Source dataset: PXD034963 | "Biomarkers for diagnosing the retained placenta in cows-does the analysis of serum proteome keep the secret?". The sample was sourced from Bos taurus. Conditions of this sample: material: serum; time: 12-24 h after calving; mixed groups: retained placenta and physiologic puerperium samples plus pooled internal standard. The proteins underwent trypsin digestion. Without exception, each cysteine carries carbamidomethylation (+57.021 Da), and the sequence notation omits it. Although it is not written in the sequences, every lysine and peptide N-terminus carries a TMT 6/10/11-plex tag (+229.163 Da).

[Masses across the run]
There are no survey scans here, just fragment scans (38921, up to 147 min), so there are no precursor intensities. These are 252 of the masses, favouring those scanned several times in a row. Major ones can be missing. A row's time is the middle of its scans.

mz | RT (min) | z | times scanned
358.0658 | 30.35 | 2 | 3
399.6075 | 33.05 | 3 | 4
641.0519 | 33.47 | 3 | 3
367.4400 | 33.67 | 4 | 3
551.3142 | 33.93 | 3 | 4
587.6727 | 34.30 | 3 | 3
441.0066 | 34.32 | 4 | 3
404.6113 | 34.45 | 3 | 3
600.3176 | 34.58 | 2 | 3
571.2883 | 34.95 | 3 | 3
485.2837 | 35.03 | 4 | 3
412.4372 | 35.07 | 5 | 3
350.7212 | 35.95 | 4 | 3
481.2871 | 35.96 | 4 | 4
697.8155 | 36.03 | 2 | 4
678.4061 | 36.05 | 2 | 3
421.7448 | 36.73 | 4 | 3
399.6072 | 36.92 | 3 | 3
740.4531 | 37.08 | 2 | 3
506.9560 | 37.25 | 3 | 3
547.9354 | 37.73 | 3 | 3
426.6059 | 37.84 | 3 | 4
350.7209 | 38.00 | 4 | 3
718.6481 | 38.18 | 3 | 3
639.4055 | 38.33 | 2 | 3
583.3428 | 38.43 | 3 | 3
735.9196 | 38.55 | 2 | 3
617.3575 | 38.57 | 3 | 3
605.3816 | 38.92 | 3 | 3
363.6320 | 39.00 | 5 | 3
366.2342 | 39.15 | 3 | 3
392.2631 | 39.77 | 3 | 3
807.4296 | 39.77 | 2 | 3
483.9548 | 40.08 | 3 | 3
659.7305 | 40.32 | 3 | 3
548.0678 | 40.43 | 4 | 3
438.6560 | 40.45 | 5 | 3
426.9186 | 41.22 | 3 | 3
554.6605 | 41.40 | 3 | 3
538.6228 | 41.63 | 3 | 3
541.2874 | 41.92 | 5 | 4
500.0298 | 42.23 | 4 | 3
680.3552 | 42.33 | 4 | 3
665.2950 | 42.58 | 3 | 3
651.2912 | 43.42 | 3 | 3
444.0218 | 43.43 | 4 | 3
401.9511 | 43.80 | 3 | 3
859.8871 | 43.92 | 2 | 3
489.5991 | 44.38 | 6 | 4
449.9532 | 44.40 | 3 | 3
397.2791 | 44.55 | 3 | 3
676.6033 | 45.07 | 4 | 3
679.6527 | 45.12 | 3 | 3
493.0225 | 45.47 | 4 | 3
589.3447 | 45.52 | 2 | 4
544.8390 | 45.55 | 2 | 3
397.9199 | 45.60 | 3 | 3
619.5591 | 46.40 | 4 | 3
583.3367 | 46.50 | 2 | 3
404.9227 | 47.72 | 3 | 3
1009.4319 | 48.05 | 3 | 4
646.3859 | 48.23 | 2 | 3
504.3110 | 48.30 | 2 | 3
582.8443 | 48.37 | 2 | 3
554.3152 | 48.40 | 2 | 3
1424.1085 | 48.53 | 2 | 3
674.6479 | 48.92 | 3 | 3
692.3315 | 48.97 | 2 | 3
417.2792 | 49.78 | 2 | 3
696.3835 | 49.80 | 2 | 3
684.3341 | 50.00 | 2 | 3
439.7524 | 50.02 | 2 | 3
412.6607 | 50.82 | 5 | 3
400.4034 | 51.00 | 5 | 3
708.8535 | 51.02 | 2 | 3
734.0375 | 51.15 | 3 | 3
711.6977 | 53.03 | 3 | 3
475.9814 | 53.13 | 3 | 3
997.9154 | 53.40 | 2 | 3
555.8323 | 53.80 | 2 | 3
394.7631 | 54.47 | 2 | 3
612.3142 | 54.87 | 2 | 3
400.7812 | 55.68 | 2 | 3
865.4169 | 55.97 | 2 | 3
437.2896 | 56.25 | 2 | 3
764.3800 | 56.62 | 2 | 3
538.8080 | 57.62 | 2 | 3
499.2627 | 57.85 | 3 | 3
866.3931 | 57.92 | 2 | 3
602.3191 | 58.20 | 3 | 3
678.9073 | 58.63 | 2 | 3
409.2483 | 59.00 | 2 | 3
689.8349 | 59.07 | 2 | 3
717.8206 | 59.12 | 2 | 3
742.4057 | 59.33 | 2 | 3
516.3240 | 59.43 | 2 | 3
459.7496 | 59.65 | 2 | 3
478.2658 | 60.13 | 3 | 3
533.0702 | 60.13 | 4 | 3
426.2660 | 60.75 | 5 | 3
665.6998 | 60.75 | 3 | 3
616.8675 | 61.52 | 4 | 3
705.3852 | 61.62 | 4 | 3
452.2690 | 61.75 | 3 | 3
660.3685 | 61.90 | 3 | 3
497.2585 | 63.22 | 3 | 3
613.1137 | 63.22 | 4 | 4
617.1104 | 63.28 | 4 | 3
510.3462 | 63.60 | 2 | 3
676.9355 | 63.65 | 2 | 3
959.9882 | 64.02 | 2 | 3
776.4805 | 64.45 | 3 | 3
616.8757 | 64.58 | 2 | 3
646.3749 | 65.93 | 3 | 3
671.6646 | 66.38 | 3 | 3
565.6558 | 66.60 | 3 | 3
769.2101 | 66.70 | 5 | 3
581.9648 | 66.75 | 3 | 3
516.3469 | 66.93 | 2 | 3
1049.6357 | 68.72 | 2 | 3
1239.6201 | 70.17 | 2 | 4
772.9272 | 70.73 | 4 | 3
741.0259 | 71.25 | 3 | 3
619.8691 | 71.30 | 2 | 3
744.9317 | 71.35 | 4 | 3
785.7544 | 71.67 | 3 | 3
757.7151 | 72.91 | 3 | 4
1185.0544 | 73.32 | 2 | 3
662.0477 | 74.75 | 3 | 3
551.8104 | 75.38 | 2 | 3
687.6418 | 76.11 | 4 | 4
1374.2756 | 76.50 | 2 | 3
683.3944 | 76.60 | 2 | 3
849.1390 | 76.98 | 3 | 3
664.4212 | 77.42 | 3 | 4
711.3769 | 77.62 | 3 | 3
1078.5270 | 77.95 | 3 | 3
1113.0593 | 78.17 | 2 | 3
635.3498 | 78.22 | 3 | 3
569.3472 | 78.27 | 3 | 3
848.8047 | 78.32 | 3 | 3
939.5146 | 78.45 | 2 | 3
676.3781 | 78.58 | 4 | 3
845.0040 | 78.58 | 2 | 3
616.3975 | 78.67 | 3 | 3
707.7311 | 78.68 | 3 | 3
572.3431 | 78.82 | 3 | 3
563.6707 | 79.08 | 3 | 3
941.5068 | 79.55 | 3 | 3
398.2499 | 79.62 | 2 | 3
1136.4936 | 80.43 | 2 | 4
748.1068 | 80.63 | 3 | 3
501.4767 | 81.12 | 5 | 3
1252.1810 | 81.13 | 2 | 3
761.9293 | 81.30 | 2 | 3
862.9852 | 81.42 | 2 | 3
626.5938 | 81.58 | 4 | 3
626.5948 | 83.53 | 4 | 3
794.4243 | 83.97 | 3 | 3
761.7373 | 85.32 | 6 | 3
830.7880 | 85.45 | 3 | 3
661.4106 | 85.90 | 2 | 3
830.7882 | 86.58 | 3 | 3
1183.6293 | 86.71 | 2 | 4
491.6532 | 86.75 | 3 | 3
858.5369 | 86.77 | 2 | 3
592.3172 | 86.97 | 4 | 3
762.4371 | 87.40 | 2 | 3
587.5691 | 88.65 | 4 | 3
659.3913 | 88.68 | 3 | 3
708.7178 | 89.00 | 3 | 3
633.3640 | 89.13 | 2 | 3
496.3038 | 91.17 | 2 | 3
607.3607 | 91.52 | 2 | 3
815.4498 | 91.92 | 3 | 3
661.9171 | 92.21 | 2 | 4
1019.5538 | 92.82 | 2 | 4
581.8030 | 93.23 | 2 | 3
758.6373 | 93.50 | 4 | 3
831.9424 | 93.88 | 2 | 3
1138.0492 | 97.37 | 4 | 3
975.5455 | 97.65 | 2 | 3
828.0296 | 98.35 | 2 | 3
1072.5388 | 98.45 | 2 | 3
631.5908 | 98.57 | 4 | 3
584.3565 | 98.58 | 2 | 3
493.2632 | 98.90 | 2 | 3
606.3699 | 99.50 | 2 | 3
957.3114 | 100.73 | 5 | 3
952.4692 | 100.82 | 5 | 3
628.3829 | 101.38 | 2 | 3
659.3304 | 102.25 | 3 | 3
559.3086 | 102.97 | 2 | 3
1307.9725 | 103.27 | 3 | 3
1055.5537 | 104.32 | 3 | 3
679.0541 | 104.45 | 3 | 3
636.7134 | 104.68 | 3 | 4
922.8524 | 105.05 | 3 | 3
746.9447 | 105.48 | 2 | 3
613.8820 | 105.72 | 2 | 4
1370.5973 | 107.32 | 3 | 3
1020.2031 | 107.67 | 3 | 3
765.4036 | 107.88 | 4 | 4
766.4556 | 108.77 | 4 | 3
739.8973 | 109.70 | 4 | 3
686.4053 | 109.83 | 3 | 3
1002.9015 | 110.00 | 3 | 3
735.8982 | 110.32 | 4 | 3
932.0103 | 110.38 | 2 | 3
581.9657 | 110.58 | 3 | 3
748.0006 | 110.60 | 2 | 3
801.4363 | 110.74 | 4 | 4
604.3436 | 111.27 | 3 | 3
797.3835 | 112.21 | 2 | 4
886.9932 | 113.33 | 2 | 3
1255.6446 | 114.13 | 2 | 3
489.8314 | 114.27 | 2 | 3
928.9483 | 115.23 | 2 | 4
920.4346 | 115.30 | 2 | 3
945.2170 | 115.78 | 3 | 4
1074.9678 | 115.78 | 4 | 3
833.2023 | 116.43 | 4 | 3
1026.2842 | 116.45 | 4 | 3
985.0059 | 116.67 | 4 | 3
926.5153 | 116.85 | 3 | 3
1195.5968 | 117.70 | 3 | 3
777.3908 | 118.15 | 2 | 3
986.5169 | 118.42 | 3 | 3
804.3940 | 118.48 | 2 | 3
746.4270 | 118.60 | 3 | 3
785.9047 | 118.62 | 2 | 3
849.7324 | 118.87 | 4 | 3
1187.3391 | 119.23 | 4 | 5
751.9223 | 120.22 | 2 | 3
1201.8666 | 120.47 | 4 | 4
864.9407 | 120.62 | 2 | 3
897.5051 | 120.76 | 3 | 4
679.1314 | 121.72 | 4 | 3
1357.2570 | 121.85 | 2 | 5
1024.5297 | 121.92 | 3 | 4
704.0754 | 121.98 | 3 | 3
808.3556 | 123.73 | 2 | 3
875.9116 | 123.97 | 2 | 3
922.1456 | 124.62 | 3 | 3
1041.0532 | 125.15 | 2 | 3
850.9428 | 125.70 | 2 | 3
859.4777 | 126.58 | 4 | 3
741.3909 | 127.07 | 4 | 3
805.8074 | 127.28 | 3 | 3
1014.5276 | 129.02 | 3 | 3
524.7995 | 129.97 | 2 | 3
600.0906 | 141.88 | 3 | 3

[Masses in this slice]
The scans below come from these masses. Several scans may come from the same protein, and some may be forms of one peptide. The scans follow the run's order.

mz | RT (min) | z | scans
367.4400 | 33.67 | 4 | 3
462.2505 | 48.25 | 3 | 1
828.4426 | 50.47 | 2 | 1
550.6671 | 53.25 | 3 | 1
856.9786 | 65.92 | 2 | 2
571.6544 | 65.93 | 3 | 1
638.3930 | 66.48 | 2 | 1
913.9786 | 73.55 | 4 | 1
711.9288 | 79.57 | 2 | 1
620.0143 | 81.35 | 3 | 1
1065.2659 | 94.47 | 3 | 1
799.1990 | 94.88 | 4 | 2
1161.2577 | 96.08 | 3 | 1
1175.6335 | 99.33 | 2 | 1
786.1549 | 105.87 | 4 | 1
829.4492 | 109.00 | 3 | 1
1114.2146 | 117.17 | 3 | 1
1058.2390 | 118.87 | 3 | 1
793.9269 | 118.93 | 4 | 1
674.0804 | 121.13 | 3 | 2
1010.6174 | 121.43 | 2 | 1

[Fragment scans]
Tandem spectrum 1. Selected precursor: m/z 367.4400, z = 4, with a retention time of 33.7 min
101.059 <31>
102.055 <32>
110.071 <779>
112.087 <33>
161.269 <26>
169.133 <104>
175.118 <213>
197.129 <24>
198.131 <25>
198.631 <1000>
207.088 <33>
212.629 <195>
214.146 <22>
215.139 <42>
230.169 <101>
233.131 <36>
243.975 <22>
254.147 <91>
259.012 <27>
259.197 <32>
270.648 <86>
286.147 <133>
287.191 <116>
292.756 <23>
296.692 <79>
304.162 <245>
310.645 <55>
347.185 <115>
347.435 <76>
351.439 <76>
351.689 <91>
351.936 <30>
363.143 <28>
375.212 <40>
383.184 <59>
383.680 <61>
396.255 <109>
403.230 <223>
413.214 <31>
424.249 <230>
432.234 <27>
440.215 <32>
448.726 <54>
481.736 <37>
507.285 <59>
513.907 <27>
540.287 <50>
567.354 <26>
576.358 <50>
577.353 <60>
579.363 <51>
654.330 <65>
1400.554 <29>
Labelled peaks: 175.118 (y1 +R); 304.162 (y2 +E); 403.230 (y3 +V); 540.287 (y4 +H); 270.648 (y4^2); 654.330 (y5 +N); 448.726 (y7^2 +LE); 287.191 (b1 +G); 424.249 (b2 +H); 212.629 (b2^2); 286.147 (b3^2 +M[+15.9949]); 383.184 (y6-18^2); 383.680 (y6-17^2); 440.215 (y7-17^2); 507.285 (b3-64); 259.197 (a1); 396.255 (a2); 351.439 (precursor-64^4); 102.055 (imm E); 110.071 (imm H); 112.087 (imm R-17); 230.169 (tag ion); 351.689 (precursor-64^4 13C)
Rank 1: GHM[+15.9949]LENHVER (secure)
Source protein: Inter-alpha-trypsin inhibitor heavy chain H1 (ITIH1, Q0VCM5)

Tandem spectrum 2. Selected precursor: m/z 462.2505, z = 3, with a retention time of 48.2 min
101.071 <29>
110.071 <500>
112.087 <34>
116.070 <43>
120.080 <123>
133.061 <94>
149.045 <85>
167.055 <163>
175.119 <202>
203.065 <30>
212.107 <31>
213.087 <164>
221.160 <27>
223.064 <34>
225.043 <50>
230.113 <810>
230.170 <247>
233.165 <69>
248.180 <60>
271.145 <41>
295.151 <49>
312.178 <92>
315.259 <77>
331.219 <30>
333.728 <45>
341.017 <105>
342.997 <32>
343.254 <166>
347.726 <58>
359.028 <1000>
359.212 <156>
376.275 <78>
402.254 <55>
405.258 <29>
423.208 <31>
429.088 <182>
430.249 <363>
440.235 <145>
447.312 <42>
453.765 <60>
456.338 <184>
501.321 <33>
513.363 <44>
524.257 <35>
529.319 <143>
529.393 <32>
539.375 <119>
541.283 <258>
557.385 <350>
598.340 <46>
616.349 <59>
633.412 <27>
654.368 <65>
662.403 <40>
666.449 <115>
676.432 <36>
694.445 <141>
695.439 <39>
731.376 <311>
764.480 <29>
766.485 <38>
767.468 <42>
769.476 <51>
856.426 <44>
Labelled peaks: 175.119 (y1 +R); 312.178 (y2 +H); 440.235 (y3 +Q); 541.283 (y4 +T); 271.145 (y4^2); 654.368 (y5 +L); 856.426 (y7 +SD); 359.212 (b1 +E); 430.249 (b2 +A); 529.319 (b3 +V); 616.349 (b4 +S); 731.376 (b5 +D); 295.151 (y2-17); 423.208 (y3-17); 212.107 (y3-17^2); 524.257 (y4-17); 598.340 (b4-18); 331.219 (a1); 402.254 (a2); 501.321 (a3); 101.071 (imm Q); 110.071 (imm H); 112.087 (imm R-17); 230.170 (tag ion)
Rank 1: EAVSDLTQHR (secure)
Source protein: Inter-alpha-trypsin inhibitor heavy chain H1 (ITIH1, Q0VCM5)

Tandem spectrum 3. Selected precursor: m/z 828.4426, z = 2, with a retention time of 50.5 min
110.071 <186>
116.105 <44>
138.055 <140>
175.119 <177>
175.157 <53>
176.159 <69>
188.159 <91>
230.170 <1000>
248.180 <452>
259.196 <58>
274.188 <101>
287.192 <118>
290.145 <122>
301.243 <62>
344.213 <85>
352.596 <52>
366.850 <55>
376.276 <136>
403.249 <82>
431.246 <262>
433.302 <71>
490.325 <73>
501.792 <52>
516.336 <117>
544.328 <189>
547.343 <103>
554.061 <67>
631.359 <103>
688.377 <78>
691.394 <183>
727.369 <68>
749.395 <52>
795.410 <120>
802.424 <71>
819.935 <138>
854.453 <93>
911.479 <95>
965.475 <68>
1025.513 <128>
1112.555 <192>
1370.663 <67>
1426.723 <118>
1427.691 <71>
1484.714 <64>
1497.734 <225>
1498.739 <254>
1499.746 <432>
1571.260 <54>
Labelled peaks: 376.276 (y1 +K); 433.302 (y2 +G); 490.325 (y3 +G); 547.343 (y4 +G); 691.394 (y6 +GS); 854.453 (y7 +Y); 911.479 (y8 +G); 1025.513 (y10 +GG); 1112.555 (y11 +S); 287.192 (b1 +G); 344.213 (b2 +G); 431.246 (b3 +S); 544.328 (b4 +I); 631.359 (b5 +S); 688.377 (b6 +G); 802.424 (b8 +GG); 965.475 (b9 +Y); 259.196 (a1); 403.249 (a3); 516.336 (a4); 819.935 (precursor-17^2); 230.170 (tag ion)
Rank 1: GGSISGGGYGSGGGK (secure)
Source protein: Keratin, type II cytoskeletal 2 epidermal (KRT2, P35908, Homo sapiens) (or a close relative), a common contaminant

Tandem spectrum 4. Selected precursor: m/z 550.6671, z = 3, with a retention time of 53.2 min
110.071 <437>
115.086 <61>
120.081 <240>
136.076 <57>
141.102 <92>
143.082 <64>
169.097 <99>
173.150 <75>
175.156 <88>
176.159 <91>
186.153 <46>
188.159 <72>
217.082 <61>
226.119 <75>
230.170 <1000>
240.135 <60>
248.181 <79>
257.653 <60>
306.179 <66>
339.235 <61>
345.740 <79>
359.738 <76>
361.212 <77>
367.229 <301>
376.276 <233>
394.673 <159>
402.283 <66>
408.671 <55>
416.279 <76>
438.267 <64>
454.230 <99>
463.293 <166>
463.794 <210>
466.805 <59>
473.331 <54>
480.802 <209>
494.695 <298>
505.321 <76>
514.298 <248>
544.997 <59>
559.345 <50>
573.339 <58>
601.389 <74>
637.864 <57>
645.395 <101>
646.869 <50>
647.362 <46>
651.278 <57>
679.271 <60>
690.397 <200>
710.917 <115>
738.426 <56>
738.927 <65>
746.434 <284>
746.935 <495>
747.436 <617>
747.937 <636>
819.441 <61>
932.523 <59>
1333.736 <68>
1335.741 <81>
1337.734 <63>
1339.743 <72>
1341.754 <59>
Labelled peaks: 376.276 (y1 +K); 505.321 (y2 +E); 690.397 (y4 +GQ); 819.441 (y5 +E); 932.523 (y6 +L); 645.395 (y7^2 +K); 361.212 (b1 +M); 359.738 (b2^2 +K); 416.279 (b3^2 +L); 480.802 (b4^2 +E); 573.339 (b6^2 +GQ); 637.864 (b7^2 +E); 544.997 (precursor-17^3); 230.170 (tag ion)
Rank 1: MKLEGQEK (probable)
Source protein: Inter-alpha-trypsin inhibitor heavy chain H1 (ITIH1, Q0VCM5)

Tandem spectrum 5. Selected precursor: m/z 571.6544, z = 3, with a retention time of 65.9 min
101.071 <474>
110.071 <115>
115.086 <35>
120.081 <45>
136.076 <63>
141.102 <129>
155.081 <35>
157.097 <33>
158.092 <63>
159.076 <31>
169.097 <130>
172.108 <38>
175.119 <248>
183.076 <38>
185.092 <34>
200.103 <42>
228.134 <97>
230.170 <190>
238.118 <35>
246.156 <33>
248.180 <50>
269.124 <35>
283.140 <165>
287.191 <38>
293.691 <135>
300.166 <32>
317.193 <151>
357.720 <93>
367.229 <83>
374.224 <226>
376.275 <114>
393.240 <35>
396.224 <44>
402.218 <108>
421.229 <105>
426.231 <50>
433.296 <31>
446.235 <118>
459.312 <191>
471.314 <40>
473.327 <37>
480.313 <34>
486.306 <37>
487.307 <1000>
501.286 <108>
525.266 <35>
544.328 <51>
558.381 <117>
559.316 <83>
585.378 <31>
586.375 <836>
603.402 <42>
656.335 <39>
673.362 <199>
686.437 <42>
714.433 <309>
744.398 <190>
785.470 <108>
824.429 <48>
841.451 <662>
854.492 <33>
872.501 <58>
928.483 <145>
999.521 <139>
Labelled peaks: 175.119 (y1 +R); 246.156 (y2 +A); 317.193 (y3 +A); 446.235 (y4 +E); 559.316 (y5 +L); 673.362 (y6 +N); 744.398 (y7 +A); 841.451 (y8 +P); 421.229 (y8^2); 928.483 (y9 +S); 999.521 (y10 +A); 287.191 (b1 +G); 374.224 (b2 +S); 487.307 (b3 +L); 586.375 (b4 +V); 714.433 (b5 +Q); 785.470 (b6 +A); 872.501 (b7 +S); 158.092 (y1-17); 300.166 (y3-17); 656.335 (y6-17); 824.429 (y8-17); 854.492 (b7-18); 459.312 (a3); 558.381 (a4); 686.437 (a5); 141.102 (int. PA-28); 157.097 (int. SP-28); 159.076 (int. AS); 169.097 (int. PA); 172.108 (int. QA-28); 185.092 (int. SP); 200.103 (int. QA); 228.134 (int. VQ); 283.140 (int. PAN); 396.224 (int. PANL); 525.266 (int. PANLE); 101.071 (imm Q); 230.170 (tag ion)
Rank 1: GSLVQASPANLEAAR (secure)
Source protein: Inter-alpha-trypsin inhibitor heavy chain H1 (ITIH1, Q0VCM5)

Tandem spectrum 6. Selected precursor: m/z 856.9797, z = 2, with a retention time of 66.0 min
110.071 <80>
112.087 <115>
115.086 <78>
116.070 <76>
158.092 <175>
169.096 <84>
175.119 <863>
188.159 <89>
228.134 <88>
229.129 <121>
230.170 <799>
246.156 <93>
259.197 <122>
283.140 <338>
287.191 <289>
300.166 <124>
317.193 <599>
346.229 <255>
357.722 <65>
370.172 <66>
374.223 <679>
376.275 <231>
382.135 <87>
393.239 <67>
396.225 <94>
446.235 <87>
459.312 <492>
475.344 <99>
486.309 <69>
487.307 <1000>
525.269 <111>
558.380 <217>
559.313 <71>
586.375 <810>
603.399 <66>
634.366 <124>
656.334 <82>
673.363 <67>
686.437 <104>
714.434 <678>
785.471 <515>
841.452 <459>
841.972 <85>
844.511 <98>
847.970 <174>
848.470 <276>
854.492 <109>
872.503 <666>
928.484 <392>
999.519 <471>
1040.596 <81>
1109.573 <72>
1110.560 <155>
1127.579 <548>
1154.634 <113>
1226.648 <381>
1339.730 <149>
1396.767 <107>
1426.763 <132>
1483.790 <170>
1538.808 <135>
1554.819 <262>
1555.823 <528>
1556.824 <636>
The same neutral mass as scan 5, at another charge and at about the same time. Recurring here: scan 5's y1, y2, y3, y4, y6, y8, y9 and y10.
Labelled peaks: 175.119 (y1 +R); 246.156 (y2 +A); 317.193 (y3 +A); 446.235 (y4 +E); 673.363 (y6 +NL); 841.452 (y8 +PA); 928.484 (y9 +S); 999.519 (y10 +A); 1127.579 (y11 +Q); 1226.648 (y12 +V); 1339.730 (y13 +L); 1426.763 (y14 +S); 287.191 (b1 +G); 374.223 (b2 +S); 487.307 (b3 +L); 586.375 (b4 +V); 714.434 (b5 +Q); 785.471 (b6 +A); 872.503 (b7 +S); 1040.596 (b9 +PA); 1154.634 (b10 +N); 1396.767 (b12 +LE); 158.092 (y1-17); 229.129 (y2-17); 300.166 (y3-17); 656.334 (y6-17); 1109.573 (y11-18); 1110.560 (y11-17); 854.492 (b7-18); 259.197 (a1); 346.229 (a2); 459.312 (a3); 558.380 (a4); 686.437 (a5); 844.511 (a7); 847.970 (precursor-18^2); 848.470 (precursor-17^2); 169.096 (int. PA); 228.134 (int. VQ); 283.140 (int. PAN); 370.172 (int. SPAN); 396.225 (int. PANL); 525.269 (int. PANLE); 112.087 (imm R-17); 230.170 (tag ion)
Rank 1: GSLVQASPANLEAAR (secure)
Source protein: Inter-alpha-trypsin inhibitor heavy chain H1 (ITIH1, Q0VCM5)

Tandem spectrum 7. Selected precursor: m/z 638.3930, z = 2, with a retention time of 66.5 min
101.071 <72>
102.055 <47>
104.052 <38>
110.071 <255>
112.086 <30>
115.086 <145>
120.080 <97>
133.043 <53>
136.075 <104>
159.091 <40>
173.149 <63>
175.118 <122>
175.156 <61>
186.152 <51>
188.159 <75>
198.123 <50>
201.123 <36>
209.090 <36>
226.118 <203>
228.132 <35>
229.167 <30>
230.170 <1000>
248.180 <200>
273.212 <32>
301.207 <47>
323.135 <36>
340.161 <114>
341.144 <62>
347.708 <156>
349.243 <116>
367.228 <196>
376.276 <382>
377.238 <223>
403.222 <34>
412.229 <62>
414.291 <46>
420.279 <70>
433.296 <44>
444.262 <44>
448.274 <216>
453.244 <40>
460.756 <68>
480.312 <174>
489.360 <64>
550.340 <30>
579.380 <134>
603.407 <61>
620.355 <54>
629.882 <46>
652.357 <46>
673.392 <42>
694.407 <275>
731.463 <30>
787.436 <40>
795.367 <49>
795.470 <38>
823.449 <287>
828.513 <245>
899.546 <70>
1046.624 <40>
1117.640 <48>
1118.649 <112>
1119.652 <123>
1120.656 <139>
Labelled peaks: 376.276 (y1 +K); 489.360 (y2 +L); 603.407 (y3 +N); 731.463 (y4 +Q); 828.513 (y5 +P); 899.546 (y6 +A); 377.238 (b1 +F); 448.274 (b2 +A); 673.392 (b4 +PQ); 787.436 (b5 +N); 349.243 (a1); 420.279 (a2); 629.882 (precursor-17^2); 340.161 (int. PQN); 453.244 (int. PQNL); 101.071 (imm Q); 120.080 (imm F); 230.170 (tag ion)
Rank 1: FAPQNLK (secure)
Source protein: Inter-alpha-trypsin inhibitor heavy chain H1 (ITIH1, Q0VCM5)

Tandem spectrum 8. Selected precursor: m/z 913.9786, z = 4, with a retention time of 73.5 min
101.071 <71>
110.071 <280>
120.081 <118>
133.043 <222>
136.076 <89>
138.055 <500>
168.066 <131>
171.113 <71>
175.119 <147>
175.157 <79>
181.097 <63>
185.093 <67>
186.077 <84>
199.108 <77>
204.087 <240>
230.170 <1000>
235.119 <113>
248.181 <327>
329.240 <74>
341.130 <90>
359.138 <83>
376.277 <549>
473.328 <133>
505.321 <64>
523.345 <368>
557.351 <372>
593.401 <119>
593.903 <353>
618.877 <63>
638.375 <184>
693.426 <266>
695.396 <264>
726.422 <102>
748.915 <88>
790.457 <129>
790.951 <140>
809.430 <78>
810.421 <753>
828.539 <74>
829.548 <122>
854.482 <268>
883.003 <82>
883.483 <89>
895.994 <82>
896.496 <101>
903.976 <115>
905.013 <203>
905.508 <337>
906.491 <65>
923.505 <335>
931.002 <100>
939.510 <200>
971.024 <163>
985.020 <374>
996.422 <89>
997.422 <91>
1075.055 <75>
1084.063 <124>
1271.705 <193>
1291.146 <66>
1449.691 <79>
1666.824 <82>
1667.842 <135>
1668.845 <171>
Labelled peaks: 376.277 (y1 +K); 523.345 (y2 +F); 638.375 (y3 +D); 695.396 (y4 +G); 810.421 (y5 +N[+0.9840]); 923.505 (y6 +L); 618.877 (b9^2); 726.422 (b11^2 +SQ); 790.457 (b12^2 +Q); 854.482 (b13^2 +Q); 905.013 (b14^2 +T); 985.020 (b15^2 +C); 1084.063 (b17^2 +PT); 906.491 (y6-17); 1666.824 (y13-17); 895.994 (b14-18^2); 896.496 (b14-17^2); 1075.055 (b17-18^2); 171.113 (int. PT-28); 181.097 (int. PT-18); 199.108 (int. PT); 341.130 (int. TCP-18); 359.138 (int. TCP); 101.071 (imm Q); 110.071 (imm H); 120.081 (imm F); 133.043 (imm C(cam)); 230.170 (tag ion); 905.508 (b14^2 13C)
Rank 1: GHVLFRPTVSQQQTCPTCSTTLLN[+0.9840]GDFK via the M+1 peak (probable)
Source protein: Inter-alpha-trypsin inhibitor heavy chain H1 (ITIH1, Q0VCM5)

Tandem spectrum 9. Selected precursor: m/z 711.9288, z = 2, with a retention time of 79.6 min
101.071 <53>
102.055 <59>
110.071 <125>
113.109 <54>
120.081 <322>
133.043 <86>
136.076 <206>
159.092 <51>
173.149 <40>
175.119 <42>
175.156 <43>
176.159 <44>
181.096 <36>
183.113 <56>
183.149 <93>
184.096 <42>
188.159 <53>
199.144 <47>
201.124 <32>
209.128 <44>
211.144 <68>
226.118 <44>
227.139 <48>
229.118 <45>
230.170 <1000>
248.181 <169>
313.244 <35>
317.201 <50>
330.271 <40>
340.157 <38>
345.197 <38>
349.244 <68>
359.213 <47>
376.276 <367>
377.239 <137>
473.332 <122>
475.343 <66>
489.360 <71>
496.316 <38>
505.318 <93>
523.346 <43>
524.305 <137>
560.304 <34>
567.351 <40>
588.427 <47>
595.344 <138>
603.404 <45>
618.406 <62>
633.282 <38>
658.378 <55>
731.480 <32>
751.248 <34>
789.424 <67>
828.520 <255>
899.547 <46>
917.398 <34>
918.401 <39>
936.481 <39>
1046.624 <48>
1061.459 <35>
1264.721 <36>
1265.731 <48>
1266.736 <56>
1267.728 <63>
Compared with scan 7, the neutral mass is about 147.07 Da heavier. Recurring here: that scan's b1, y1, y2, y3, y5 and y6. Moved by the same mass: that scan's b2 to 595.344 (b3 here).
Labelled peaks: 376.276 (y1 +K); 489.360 (y2 +L); 603.404 (y3 +N); 828.520 (y5 +PQ); 899.547 (y6 +A); 1046.624 (y7 +F); 377.239 (b1 +F); 524.305 (b2 +F); 595.344 (b3 +A); 349.244 (a1); 496.316 (a2); 567.351 (a3); 101.071 (imm Q); 120.081 (imm F); 230.170 (tag ion)
Rank 1: FFAPQNLK (secure)
Source protein: Inter-alpha-trypsin inhibitor heavy chain H1 (ITIH1, Q0VCM5)

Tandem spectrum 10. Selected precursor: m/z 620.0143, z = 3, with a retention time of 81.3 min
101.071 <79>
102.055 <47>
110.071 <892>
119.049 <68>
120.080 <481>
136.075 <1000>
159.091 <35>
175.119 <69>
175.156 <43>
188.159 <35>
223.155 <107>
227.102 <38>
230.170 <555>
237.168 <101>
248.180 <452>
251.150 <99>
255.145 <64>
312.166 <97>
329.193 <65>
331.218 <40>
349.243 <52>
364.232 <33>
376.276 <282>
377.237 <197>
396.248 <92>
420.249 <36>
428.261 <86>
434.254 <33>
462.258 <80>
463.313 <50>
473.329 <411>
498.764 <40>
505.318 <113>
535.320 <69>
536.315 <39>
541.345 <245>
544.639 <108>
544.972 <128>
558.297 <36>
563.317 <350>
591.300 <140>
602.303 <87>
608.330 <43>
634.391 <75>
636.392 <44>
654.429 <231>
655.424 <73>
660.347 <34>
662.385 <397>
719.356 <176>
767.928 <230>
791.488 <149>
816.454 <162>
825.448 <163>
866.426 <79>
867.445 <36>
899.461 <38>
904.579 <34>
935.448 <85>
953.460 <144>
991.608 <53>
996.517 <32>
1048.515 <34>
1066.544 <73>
Labelled peaks: 175.119 (y1 +R); 329.193 (y3 +GP); 428.261 (y4 +V); 541.345 (y5 +I); 654.429 (y6 +I); 791.488 (y7 +H); 396.248 (y7^2); 904.579 (y8 +I); 991.608 (y9 +S); 331.218 (b1 +T); 462.258 (b2 +M); 591.300 (b3 +E); 719.356 (b4 +Q); 866.426 (b5 +F); 953.460 (b6 +S); 1066.544 (b7 +I); 602.303 (b8^2 +H); 255.145 (y2-17); 312.166 (y3-17); 935.448 (b6-18); 223.155 (int. IH-28); 251.150 (int. IH); 364.232 (int. IHI); 101.071 (imm Q); 102.055 (imm E); 110.071 (imm H); 120.080 (imm F); 230.170 (tag ion)
Rank 1: TMEQFSIHIIVGPR via the M+1 peak (secure)
Source protein: Inter-alpha-trypsin inhibitor heavy chain H1 (ITIH1, Q0VCM5)

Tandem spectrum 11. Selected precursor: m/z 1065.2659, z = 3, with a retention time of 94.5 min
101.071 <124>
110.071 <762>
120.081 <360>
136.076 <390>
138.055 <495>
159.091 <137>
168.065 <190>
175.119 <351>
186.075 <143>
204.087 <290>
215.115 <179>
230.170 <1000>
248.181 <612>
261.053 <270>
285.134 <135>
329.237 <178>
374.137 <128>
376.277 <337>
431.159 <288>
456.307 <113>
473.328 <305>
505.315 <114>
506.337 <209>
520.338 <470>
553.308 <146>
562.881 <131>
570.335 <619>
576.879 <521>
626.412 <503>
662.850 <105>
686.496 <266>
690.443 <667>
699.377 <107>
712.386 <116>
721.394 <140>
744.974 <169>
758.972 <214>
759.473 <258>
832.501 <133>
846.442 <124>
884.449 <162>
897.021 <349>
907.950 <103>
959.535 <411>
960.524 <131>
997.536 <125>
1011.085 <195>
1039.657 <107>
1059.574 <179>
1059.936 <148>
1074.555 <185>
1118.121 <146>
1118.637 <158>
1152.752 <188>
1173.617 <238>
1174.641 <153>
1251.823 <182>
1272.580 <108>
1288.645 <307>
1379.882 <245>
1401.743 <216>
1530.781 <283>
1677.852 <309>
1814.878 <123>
Labelled peaks: 175.119 (y1 +R); 570.335 (y5); 699.377 (y6 +E); 846.442 (y7 +F); 959.535 (y8 +I); 1074.555 (y9 +D); 1173.617 (y10 +V); 1288.645 (y11 +D); 1401.743 (y12 +I); 1530.781 (y13 +E); 1677.852 (y14 +F); 1814.878 (y15 +H); 907.950 (y15^2); 329.237 (b1 +V); 686.496 (b2 +K); 456.307 (b4^2 +PQ); 1039.657 (b5 +Q); 520.338 (b5^2); 1152.752 (b6 +L); 576.879 (b6^2); 1251.823 (b7 +V); 626.412 (b7^2); 1379.882 (b8 +Q); 690.443 (b8^2); 758.972 (b9^2 +H); 832.501 (b10^2 +F); 897.021 (b11^2 +E); 1011.085 (b13^2 +ID); 1118.121 (b15^2 +VD); 553.308 (y5-17); 1059.574 (precursor-17^3); 285.134 (int. HF); 101.071 (imm Q); 110.071 (imm H); 120.081 (imm F); 230.170 (tag ion); 759.473 (b9^2 13C)
Rank 1: VKPQQLVQHFEIDVDIFEPQGIR (secure)
Source protein: Inter-alpha-trypsin inhibitor heavy chain H1 (ITIH1, Q0VCM5)

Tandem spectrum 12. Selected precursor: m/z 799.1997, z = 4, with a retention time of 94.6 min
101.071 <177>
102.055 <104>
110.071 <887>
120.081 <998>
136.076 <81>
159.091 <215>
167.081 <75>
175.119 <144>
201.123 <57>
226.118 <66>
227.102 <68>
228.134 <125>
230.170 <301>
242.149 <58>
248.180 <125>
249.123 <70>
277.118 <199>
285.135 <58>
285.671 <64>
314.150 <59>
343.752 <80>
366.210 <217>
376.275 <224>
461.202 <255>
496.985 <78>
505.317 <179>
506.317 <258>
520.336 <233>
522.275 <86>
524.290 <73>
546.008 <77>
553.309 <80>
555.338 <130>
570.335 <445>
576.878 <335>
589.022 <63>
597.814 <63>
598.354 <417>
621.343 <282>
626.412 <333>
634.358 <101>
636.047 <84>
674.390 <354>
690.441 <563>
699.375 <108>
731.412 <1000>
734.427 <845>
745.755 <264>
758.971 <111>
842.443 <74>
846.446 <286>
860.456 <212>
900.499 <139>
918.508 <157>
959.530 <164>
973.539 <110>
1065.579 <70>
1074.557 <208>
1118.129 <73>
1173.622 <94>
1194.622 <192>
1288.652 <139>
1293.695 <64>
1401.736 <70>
Same neutral mass as scan 11, in a different charge state and at about the same time. Recurring here: scan 11's y5, y6, y7, y8, y9, y10, y11 and y12.
Labelled peaks: 175.119 (y1 +R); 570.335 (y5); 285.671 (y5^2); 699.375 (y6 +E); 846.446 (y7 +F); 959.530 (y8 +I); 1074.557 (y9 +D); 1173.622 (y10 +V); 1288.652 (y11 +D); 1401.736 (y12 +I); 343.752 (b2^2 +VK); 520.336 (b5^2 +PQQ); 576.878 (b6^2 +L); 626.412 (b7^2 +V); 690.441 (b8^2 +Q); 758.971 (b9^2 +H); 506.317 (b9^3); 555.338 (b10^3 +F); 598.354 (b11^3 +E); 636.047 (b12^3 +I); 674.390 (b13^3 +D); 1118.129 (b15^2 +VD); 745.755 (b15^3); 553.309 (y5-17); 226.118 (int. PQ); 227.102 (int. EP); 228.134 (int. VQ); 242.149 (int. QL); 249.123 (int. FE-28); 277.118 (int. FE); 285.135 (int. HF); 101.071 (imm Q); 102.055 (imm E); 110.071 (imm H); 120.081 (imm F); 230.170 (tag ion)
Rank 1: VKPQQLVQHFEIDVDIFEPQGIR (secure)
Source protein: Inter-alpha-trypsin inhibitor heavy chain H1 (ITIH1, Q0VCM5)
Probable second peptide in the scan: EYVLPSFEVQLEPEEK, charge 3, m/z 798.77; its peaks: 376.275 (y1); 505.317 (y2); 522.275 (b2); 621.343 (b3); 634.358 (y3); 731.412 (y4); 734.427 (b4); 860.456 (y5); 918.508 (b6); 973.539 (y6); 1065.579 (b7); 1194.622 (b8); 1293.695 (b9)

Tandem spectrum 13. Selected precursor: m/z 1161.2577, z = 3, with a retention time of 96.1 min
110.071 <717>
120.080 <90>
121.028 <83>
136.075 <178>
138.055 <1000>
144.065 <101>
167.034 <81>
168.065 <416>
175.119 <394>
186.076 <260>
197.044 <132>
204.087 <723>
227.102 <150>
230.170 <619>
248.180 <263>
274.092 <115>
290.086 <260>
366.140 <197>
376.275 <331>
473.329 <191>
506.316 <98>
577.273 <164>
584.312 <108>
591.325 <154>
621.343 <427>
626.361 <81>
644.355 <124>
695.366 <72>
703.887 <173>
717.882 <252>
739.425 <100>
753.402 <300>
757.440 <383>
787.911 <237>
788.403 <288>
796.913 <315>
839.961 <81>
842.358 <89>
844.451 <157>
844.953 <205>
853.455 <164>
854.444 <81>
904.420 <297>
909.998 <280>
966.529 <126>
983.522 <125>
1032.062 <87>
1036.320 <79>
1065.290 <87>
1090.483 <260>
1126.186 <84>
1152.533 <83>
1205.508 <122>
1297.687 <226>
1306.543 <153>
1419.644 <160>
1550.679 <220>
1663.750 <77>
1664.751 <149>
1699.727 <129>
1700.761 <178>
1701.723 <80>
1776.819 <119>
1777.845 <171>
Labelled peaks: 175.119 (y1 +R); 577.273 (y5); 904.420 (y8 +PTE); 1090.483 (y10 +GE); 1205.508 (y11 +D); 1306.543 (y12 +T); 1419.644 (y13 +L); 1550.679 (y14 +M); 1663.750 (y15 +I); 1776.819 (y16 +L); 644.355 (b4); 757.440 (b5 +L); 983.522 (b7 +PE); 1297.687 (b10 +LSN); 717.882 (b11^2 +H); 753.402 (b12^2 +A); 796.913 (b13^2 +S); 853.455 (b14^2 +I); 909.998 (b15^2 +L); 966.529 (b16^2 +I); 1032.062 (b17^2 +M); 739.425 (b5-18); 787.911 (b13-18^2); 788.403 (b13-17^2); 844.451 (b14-18^2); 844.953 (b14-17^2); 227.102 (int. PE); 110.071 (imm H); 230.170 (tag ion); 1664.751 (y15 13C)
Rank 1: AQQSLPELSNHASILIMLTDGEPTEGVMDR (secure)
Source protein: Inter-alpha-trypsin inhibitor heavy chain H1 (ITIH1, Q0VCM5)

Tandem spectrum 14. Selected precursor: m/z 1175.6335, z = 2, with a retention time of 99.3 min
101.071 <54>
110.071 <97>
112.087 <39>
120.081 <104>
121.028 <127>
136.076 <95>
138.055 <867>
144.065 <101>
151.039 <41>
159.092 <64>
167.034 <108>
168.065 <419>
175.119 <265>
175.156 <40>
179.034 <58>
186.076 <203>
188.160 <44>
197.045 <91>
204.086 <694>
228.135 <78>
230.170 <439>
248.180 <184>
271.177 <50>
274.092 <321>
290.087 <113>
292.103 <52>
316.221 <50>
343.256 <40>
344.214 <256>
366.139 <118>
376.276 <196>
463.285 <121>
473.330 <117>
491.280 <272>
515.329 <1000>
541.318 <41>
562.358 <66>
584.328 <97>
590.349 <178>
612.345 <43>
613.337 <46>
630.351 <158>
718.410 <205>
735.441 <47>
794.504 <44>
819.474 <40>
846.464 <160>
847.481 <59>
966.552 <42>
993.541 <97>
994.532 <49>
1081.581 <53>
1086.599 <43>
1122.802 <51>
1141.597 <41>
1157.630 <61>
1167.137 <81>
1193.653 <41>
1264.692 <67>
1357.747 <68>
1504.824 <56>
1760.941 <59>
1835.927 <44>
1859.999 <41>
Labelled peaks: 175.119 (y1 +R); 515.329 (y5); 630.351 (y6 +N[+0.9840]); 1086.599 (y11); 1157.630 (y12 +A); 1357.747 (y14 +SL); 1504.824 (y15 +F); 1760.941 (y17 +QQ); 1859.999 (y18 +V); 344.214 (b1 +N); 491.280 (b2 +F); 590.349 (b3 +V); 718.410 (b4 +Q); 846.464 (b5 +Q); 993.541 (b6 +F); 1193.653 (b8 +SL); 1264.692 (b9 +A); 1835.927 (b15); 271.177 (y2-17); 613.337 (y6-17); 316.221 (a1); 463.285 (a2); 562.358 (a3); 1167.137 (precursor-17^2); 228.135 (int. GGL); 101.071 (imm Q); 112.087 (imm R-17); 120.081 (imm F); 230.170 (tag ion)
Rank 1: NFVQQFSLAGATNLN[+0.9840]GGLLR (secure)
Source protein: Inter-alpha-trypsin inhibitor heavy chain H1 (ITIH1, Q0VCM5)

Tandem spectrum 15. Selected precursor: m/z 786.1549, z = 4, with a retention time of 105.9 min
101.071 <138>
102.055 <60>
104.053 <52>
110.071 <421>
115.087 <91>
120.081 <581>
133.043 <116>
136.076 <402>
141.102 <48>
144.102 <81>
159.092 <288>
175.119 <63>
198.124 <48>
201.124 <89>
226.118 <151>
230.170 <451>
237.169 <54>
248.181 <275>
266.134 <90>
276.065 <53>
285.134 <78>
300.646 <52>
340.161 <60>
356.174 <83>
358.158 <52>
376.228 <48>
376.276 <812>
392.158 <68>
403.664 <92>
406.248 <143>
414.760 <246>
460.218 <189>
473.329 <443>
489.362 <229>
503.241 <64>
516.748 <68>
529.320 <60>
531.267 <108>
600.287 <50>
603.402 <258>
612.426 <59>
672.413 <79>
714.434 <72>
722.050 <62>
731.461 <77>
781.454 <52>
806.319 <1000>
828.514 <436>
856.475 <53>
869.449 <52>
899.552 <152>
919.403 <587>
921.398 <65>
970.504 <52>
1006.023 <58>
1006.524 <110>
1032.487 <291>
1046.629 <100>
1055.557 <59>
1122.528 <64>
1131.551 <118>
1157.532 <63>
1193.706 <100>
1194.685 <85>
Compared with scan 9, the neutral mass is about 1718.75 Da heavier. The peaks in common include scan 9's y1, y2, y3, y5 and y6.
Labelled peaks: 376.276 (y1 +K); 489.362 (y2 +L); 603.402 (y3 +N); 731.461 (y4 +Q); 828.514 (y5 +P); 414.760 (y5^2); 899.552 (y6 +A); 970.504 (y14^2); 1006.023 (y15^2 +A); 1055.557 (y16^2 +V); 806.319 (b5); 919.403 (b6 +L); 1032.487 (b7 +L); 1131.551 (b8 +V); 714.434 (y4-17); 406.248 (y5-17^2); 198.124 (int. PQ-28); 226.118 (int. PQ); 276.065 (int. CD); 285.134 (int. HF); 340.161 (int. PQN); 356.174 (int. FAH); 392.158 (int. NNY); 503.241 (int. FAHF); 101.071 (imm Q); 110.071 (imm H); 120.081 (imm F); 133.043 (imm C(cam)); 136.076 (imm Y); 230.170 (tag ion); 1006.524 (y15^2 13C)
Rank 1: DDACDLLVANNYFAHFFAPQNLK (secure)
Source protein: Inter-alpha-trypsin inhibitor heavy chain H1 (ITIH1, Q0VCM5)

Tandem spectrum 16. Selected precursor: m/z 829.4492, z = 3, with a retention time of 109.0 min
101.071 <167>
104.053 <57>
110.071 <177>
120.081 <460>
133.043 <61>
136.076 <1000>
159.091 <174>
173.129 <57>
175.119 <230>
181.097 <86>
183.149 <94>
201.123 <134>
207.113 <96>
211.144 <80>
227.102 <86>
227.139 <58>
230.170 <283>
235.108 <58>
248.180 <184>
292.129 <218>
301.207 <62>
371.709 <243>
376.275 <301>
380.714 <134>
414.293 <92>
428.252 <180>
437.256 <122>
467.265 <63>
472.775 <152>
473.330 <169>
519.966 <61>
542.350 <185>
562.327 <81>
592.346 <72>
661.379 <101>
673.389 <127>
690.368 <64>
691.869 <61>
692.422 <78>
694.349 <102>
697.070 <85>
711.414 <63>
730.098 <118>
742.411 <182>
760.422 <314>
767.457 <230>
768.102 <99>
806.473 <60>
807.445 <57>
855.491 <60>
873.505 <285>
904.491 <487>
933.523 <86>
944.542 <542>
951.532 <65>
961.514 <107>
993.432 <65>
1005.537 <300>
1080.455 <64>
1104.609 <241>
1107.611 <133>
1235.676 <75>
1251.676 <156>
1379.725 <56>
Labelled peaks: 175.119 (y1 +R); 694.349 (y6); 807.445 (y7 +L); 904.491 (y8 +P); 1005.537 (y9 +T); 1104.609 (y10 +V); 1251.676 (y11 +F); 1379.725 (y12 +Q); 690.368 (y12^2); 301.207 (b1 +A); 414.293 (b2 +L); 542.350 (b3 +Q); 673.389 (b4 +M); 760.422 (b5 +S); 873.505 (b6 +L); 944.542 (b7 +A); 1107.611 (b8 +Y); 742.411 (b5-18); 855.491 (b6-18); 173.129 (int. SL-28); 183.149 (int. PL-28); 201.123 (int. SL); 207.113 (int. AY-28); 211.144 (int. PL); 235.108 (int. AY); 292.129 (int. YQ); 101.071 (imm Q); 104.053 (imm M); 120.081 (imm F); 136.076 (imm Y); 230.170 (tag ion)
Rank 1: ALQMSLAYQFVTPLTSMTVR (secure)
Source protein: Inter-alpha-trypsin inhibitor heavy chain H1 (ITIH1, Q0VCM5)

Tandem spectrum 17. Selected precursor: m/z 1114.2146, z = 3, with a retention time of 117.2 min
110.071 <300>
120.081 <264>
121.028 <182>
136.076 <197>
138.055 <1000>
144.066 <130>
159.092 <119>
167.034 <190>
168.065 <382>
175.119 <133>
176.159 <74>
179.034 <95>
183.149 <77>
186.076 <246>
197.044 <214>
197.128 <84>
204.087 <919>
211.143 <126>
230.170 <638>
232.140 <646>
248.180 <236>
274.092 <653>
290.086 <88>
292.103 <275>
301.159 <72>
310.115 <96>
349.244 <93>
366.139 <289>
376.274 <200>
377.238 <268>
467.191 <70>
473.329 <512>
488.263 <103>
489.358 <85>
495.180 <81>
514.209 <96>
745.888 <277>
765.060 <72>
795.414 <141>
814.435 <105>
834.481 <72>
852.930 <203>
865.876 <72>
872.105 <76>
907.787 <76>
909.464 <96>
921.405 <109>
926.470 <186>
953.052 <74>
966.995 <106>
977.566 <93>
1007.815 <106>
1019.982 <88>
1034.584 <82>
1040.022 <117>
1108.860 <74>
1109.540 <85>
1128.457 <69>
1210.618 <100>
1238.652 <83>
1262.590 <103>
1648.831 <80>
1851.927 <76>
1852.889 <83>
Labelled peaks: 175.119 (y1 +R); 232.140 (y2 +G); 921.405 (y8); 1262.590 (y11 +LEV); 377.238 (b1 +F); 977.566 (b6); 1034.584 (b7 +G); 745.888 (b11^2); 795.414 (b12^2 +V); 852.930 (b13^2 +D); 909.464 (b14^2 +L); 1040.022 (b16^2 +NF); 1210.618 (b19^2 +LEV); 349.244 (a1); 310.115 (int. GHD); 110.071 (imm H); 120.081 (imm F); 136.076 (imm Y); 230.170 (tag ion)
Rank 1: FPLYNLGFGHDVDLNFLEVMSLENN[+0.9840]GR (favoured)
Source protein: Inter-alpha-trypsin inhibitor heavy chain H1 (ITIH1, Q0VCM5), if the peptide is right

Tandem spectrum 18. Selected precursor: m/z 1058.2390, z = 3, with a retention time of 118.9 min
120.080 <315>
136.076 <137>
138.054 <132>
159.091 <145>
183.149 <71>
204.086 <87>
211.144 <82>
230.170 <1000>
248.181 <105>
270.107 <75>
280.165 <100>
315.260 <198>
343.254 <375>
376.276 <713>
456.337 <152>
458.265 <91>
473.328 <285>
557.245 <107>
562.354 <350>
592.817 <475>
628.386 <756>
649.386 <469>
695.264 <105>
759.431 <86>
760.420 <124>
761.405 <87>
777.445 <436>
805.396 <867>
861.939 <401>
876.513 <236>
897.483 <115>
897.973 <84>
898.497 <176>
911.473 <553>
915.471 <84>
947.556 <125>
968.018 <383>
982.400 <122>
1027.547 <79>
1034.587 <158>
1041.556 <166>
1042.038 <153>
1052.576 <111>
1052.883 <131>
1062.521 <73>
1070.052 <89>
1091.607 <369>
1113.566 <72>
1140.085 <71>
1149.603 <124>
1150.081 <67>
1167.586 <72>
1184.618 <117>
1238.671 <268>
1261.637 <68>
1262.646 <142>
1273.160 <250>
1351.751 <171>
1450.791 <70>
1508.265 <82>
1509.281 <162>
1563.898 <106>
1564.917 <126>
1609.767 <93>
Labelled peaks: 376.276 (y1 +K); 562.354 (y2 +W); 649.386 (y3 +S); 777.445 (y4 +Q); 876.513 (y5 +V); 947.556 (y6 +A); 1034.587 (y7 +S); 1091.607 (y8 +G); 1238.671 (y9 +F); 1351.751 (y10 +L); 1563.898 (y12 +LV); 1273.160 (y20^2); 343.254 (b1 +I); 456.337 (b2 +L); 628.386 (b4 +GD); 759.431 (b5 +M); 458.265 (b6^2 +R); 1184.618 (b9 +PGD); 592.817 (b9^2); 1609.767 (b12 +YFD); 805.396 (b12^2); 861.939 (b13^2 +L); 911.473 (b14^2 +V); 968.018 (b15^2 +L); 1041.556 (b16^2 +F); 1070.052 (b17^2 +G); 1113.566 (b18^2 +S); 1262.646 (b21^2 +AVQ); 760.420 (y4-17); 898.497 (b6-17); 1167.586 (b9-17); 1140.085 (b19-18^2); 315.260 (a1); 270.107 (int. PGD); 695.264 (int. PGDYFD); 120.080 (imm F); 136.076 (imm Y); 159.091 (imm W); 230.170 (tag ion)
Rank 1: ILGDMRPGDYFDLVLFGSAVQSWK (secure)
Source protein: Inter-alpha-trypsin inhibitor heavy chain H1 (ITIH1, Q0VCM5)

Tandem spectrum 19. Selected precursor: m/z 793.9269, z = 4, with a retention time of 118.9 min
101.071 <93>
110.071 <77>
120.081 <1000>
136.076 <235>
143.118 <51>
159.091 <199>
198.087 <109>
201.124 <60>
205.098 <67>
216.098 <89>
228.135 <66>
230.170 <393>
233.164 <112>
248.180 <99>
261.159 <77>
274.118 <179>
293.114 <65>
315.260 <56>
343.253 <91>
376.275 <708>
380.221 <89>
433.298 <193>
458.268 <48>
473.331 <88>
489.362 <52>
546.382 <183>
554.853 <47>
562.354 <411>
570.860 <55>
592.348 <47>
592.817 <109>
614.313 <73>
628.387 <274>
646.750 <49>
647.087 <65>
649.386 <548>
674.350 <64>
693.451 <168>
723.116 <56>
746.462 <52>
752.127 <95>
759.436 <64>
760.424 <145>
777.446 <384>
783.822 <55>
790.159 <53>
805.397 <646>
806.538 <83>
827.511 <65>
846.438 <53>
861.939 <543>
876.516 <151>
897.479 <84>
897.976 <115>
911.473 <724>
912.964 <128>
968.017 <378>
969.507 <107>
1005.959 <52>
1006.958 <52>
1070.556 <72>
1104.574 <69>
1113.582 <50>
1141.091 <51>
Same neutral mass as scan 18, at another charge and at about the same time. The peaks in common include that scan's b14^2, b15^2, b18^2, y1, y2, y3, y4 and y5.
Labelled peaks: 376.275 (y1 +K); 562.354 (y2 +W); 649.386 (y3 +S); 777.446 (y4 +Q); 876.516 (y5 +V); 343.253 (b1 +I); 628.387 (b4 +LGD); 458.268 (b6^2 +MR); 592.817 (b9^2 +PGD); 674.350 (b10^2 +Y); 805.397 (b12^2 +FD); 861.939 (b13^2 +L); 911.473 (b14^2 +V); 968.017 (b15^2 +L); 1113.582 (b18^2 +FGS); 759.436 (y4-18); 760.424 (y4-17); 380.221 (y4-18^2); 1104.574 (b18-18^2); 315.260 (a1); 198.087 (int. QS-18); 205.098 (int. FG); 216.098 (int. QS); 228.135 (int. VQ); 233.164 (int. LF-28); 261.159 (int. LF); 274.118 (int. SW); 101.071 (imm Q); 120.081 (imm F); 136.076 (imm Y); 159.091 (imm W); 230.170 (tag ion)
Rank 1: ILGDMRPGDYFDLVLFGSAVQSWK (secure)
Source protein: Inter-alpha-trypsin inhibitor heavy chain H1 (ITIH1, Q0VCM5)

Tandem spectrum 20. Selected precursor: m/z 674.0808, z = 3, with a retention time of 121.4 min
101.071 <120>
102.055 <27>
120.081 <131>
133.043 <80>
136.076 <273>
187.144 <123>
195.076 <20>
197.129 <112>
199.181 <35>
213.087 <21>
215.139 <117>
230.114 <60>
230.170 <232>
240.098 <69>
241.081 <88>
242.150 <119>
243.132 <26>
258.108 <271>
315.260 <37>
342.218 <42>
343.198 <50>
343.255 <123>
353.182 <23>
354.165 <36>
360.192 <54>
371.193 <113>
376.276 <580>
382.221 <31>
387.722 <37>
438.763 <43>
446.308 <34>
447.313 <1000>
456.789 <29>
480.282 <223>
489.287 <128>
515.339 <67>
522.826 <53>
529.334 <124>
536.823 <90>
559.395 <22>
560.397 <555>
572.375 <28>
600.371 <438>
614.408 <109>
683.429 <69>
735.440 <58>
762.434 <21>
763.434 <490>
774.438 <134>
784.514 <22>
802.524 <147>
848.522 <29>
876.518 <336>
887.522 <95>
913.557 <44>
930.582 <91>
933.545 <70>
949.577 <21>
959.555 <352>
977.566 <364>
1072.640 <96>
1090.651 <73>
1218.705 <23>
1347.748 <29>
Labelled peaks: 376.276 (y1 +K); 447.313 (y2 +A); 560.397 (y3 +L); 802.524 (y5 +EL); 930.582 (y6 +Q); 343.255 (b1 +L); 529.334 (b2 +W); 600.371 (b3 +A); 763.434 (b4 +Y); 876.518 (b5 +L); 977.566 (b6 +T); 1090.651 (b7 +I); 1218.705 (b8 +Q); 1347.748 (b9 +E); 784.514 (y5-18); 913.557 (y6-17); 456.789 (y6-18^2); 959.555 (b6-18); 1072.640 (b7-18); 315.260 (a1); 572.375 (a3); 735.440 (a4); 848.522 (a5); 949.577 (a6); 187.144 (int. LT-28); 197.129 (int. LT-18); 215.139 (int. LT); 230.114 (int. QE-28); 240.098 (int. QE-18); 242.150 (int. IQ); 243.132 (int. EL); 258.108 (int. QE); 343.198 (int. TIQ); 353.182 (int. IQE-18); 371.193 (int. IQE); 101.071 (imm Q); 102.055 (imm E); 136.076 (imm Y); 230.170 (tag ion)
Rank 1: LWAYLTIQELLAK (secure)
Source protein: Inter-alpha-trypsin inhibitor heavy chain H1 (ITIH1, Q0VCM5)

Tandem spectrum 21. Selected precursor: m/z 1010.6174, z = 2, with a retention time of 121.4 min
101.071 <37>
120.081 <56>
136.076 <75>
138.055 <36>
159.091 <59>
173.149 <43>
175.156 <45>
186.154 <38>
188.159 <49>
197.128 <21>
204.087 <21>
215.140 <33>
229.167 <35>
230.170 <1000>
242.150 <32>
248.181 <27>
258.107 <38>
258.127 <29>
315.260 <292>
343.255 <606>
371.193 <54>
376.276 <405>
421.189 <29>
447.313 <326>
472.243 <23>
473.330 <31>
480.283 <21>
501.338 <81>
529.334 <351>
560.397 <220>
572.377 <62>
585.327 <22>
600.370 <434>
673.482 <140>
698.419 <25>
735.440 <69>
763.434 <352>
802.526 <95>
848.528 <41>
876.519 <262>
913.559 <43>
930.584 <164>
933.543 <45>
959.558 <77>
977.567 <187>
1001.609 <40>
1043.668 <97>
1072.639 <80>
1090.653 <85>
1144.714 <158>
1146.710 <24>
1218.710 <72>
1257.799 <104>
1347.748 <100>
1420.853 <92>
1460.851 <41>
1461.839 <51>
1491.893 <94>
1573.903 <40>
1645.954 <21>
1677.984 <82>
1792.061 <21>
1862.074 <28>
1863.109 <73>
Same neutral mass as scan 20, in a different charge state and at about the same time. The peaks in common include scan 20's b7, b8, b9, y1, y2, y3, y5 and y6.
Labelled peaks: 376.276 (y1 +K); 447.313 (y2 +A); 560.397 (y3 +L); 673.482 (y4 +L); 802.526 (y5 +E); 930.584 (y6 +Q); 1043.668 (y7 +I); 1144.714 (y8 +T); 1257.799 (y9 +L); 1420.853 (y10 +Y); 1491.893 (y11 +A); 1677.984 (y12 +W); 343.255 (b1 +L); 529.334 (b2 +W); 600.370 (b3 +A); 763.434 (b4 +Y); 876.519 (b5 +L); 977.567 (b6 +T); 1090.653 (b7 +I); 1218.710 (b8 +Q); 1347.748 (b9 +E); 913.559 (y6-17); 959.558 (b6-18); 1072.639 (b7-18); 315.260 (a1); 501.338 (a2); 572.377 (a3); 735.440 (a4); 848.528 (a5); 1001.609 (precursor-18^2); 197.128 (int. LT-18); 215.140 (int. LT); 242.150 (int. IQ); 258.107 (int. QE); 371.193 (int. IQE); 421.189 (int. WAY); 472.243 (int. TIQE); 101.071 (imm Q); 136.076 (imm Y); 159.091 (imm W); 230.170 (tag ion)
Rank 1: LWAYLTIQELLAK (secure)
Source protein: Inter-alpha-trypsin inhibitor heavy chain H1 (ITIH1, Q0VCM5)

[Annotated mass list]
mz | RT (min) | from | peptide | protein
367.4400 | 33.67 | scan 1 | GHM[+15.9949]LENHVER | ITIH1
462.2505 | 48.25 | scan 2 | EAVSDLTQHR | ITIH1
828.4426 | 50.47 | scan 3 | GGSISGGGYGSGGGK | KRT2 of Homo sapiens (or a close relative), a contaminant
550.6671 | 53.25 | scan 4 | MKLEGQEK | ITIH1
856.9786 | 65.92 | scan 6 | GSLVQASPANLEAAR | ITIH1
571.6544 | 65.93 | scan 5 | GSLVQASPANLEAAR | ITIH1
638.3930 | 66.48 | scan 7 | FAPQNLK | ITIH1
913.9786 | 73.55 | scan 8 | GHVLFRPTVSQQQTCPTCSTTLLN[+0.9840]GDFK via the M+1 peak | ITIH1
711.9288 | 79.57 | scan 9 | FFAPQNLK | ITIH1
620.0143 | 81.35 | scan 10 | TMEQFSIHIIVGPR via the M+1 peak | ITIH1
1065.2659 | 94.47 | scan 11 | VKPQQLVQHFEIDVDIFEPQGIR | ITIH1
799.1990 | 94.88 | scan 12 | VKPQQLVQHFEIDVDIFEPQGIR | ITIH1
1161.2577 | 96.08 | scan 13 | AQQSLPELSNHASILIMLTDGEPTEGVMDR | ITIH1
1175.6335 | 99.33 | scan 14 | NFVQQFSLAGATNLN[+0.9840]GGLLR | ITIH1
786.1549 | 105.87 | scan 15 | DDACDLLVANNYFAHFFAPQNLK | ITIH1
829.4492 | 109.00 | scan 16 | ALQMSLAYQFVTPLTSMTVR | ITIH1
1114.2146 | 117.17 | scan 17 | FPLYNLGFGHDVDLNFLEVMSLENN[+0.9840]GR (uncertain) | ITIH1, if the peptide is right
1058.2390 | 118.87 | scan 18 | ILGDMRPGDYFDLVLFGSAVQSWK | ITIH1
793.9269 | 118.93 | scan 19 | ILGDMRPGDYFDLVLFGSAVQSWK | ITIH1
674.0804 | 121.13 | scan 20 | LWAYLTIQELLAK | ITIH1
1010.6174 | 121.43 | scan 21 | LWAYLTIQELLAK | ITIH1

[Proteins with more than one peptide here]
- Scans 1, 2, 4, 5, 6, 7, 8, 9, 10, 11, 12, 13, 14, 15, 16, 18, 19, 20 and 21: 15 peptides of Inter-alpha-trypsin inhibitor heavy chain H1 (ITIH1, Q0VCM5). These scans cover residues 137-150, 176-198, 225-252, 260-282, 313-371, 379-408, 485-494, 550-572, 574-581 and 588-607 of its 906 residues. Scan 17 may belong here too.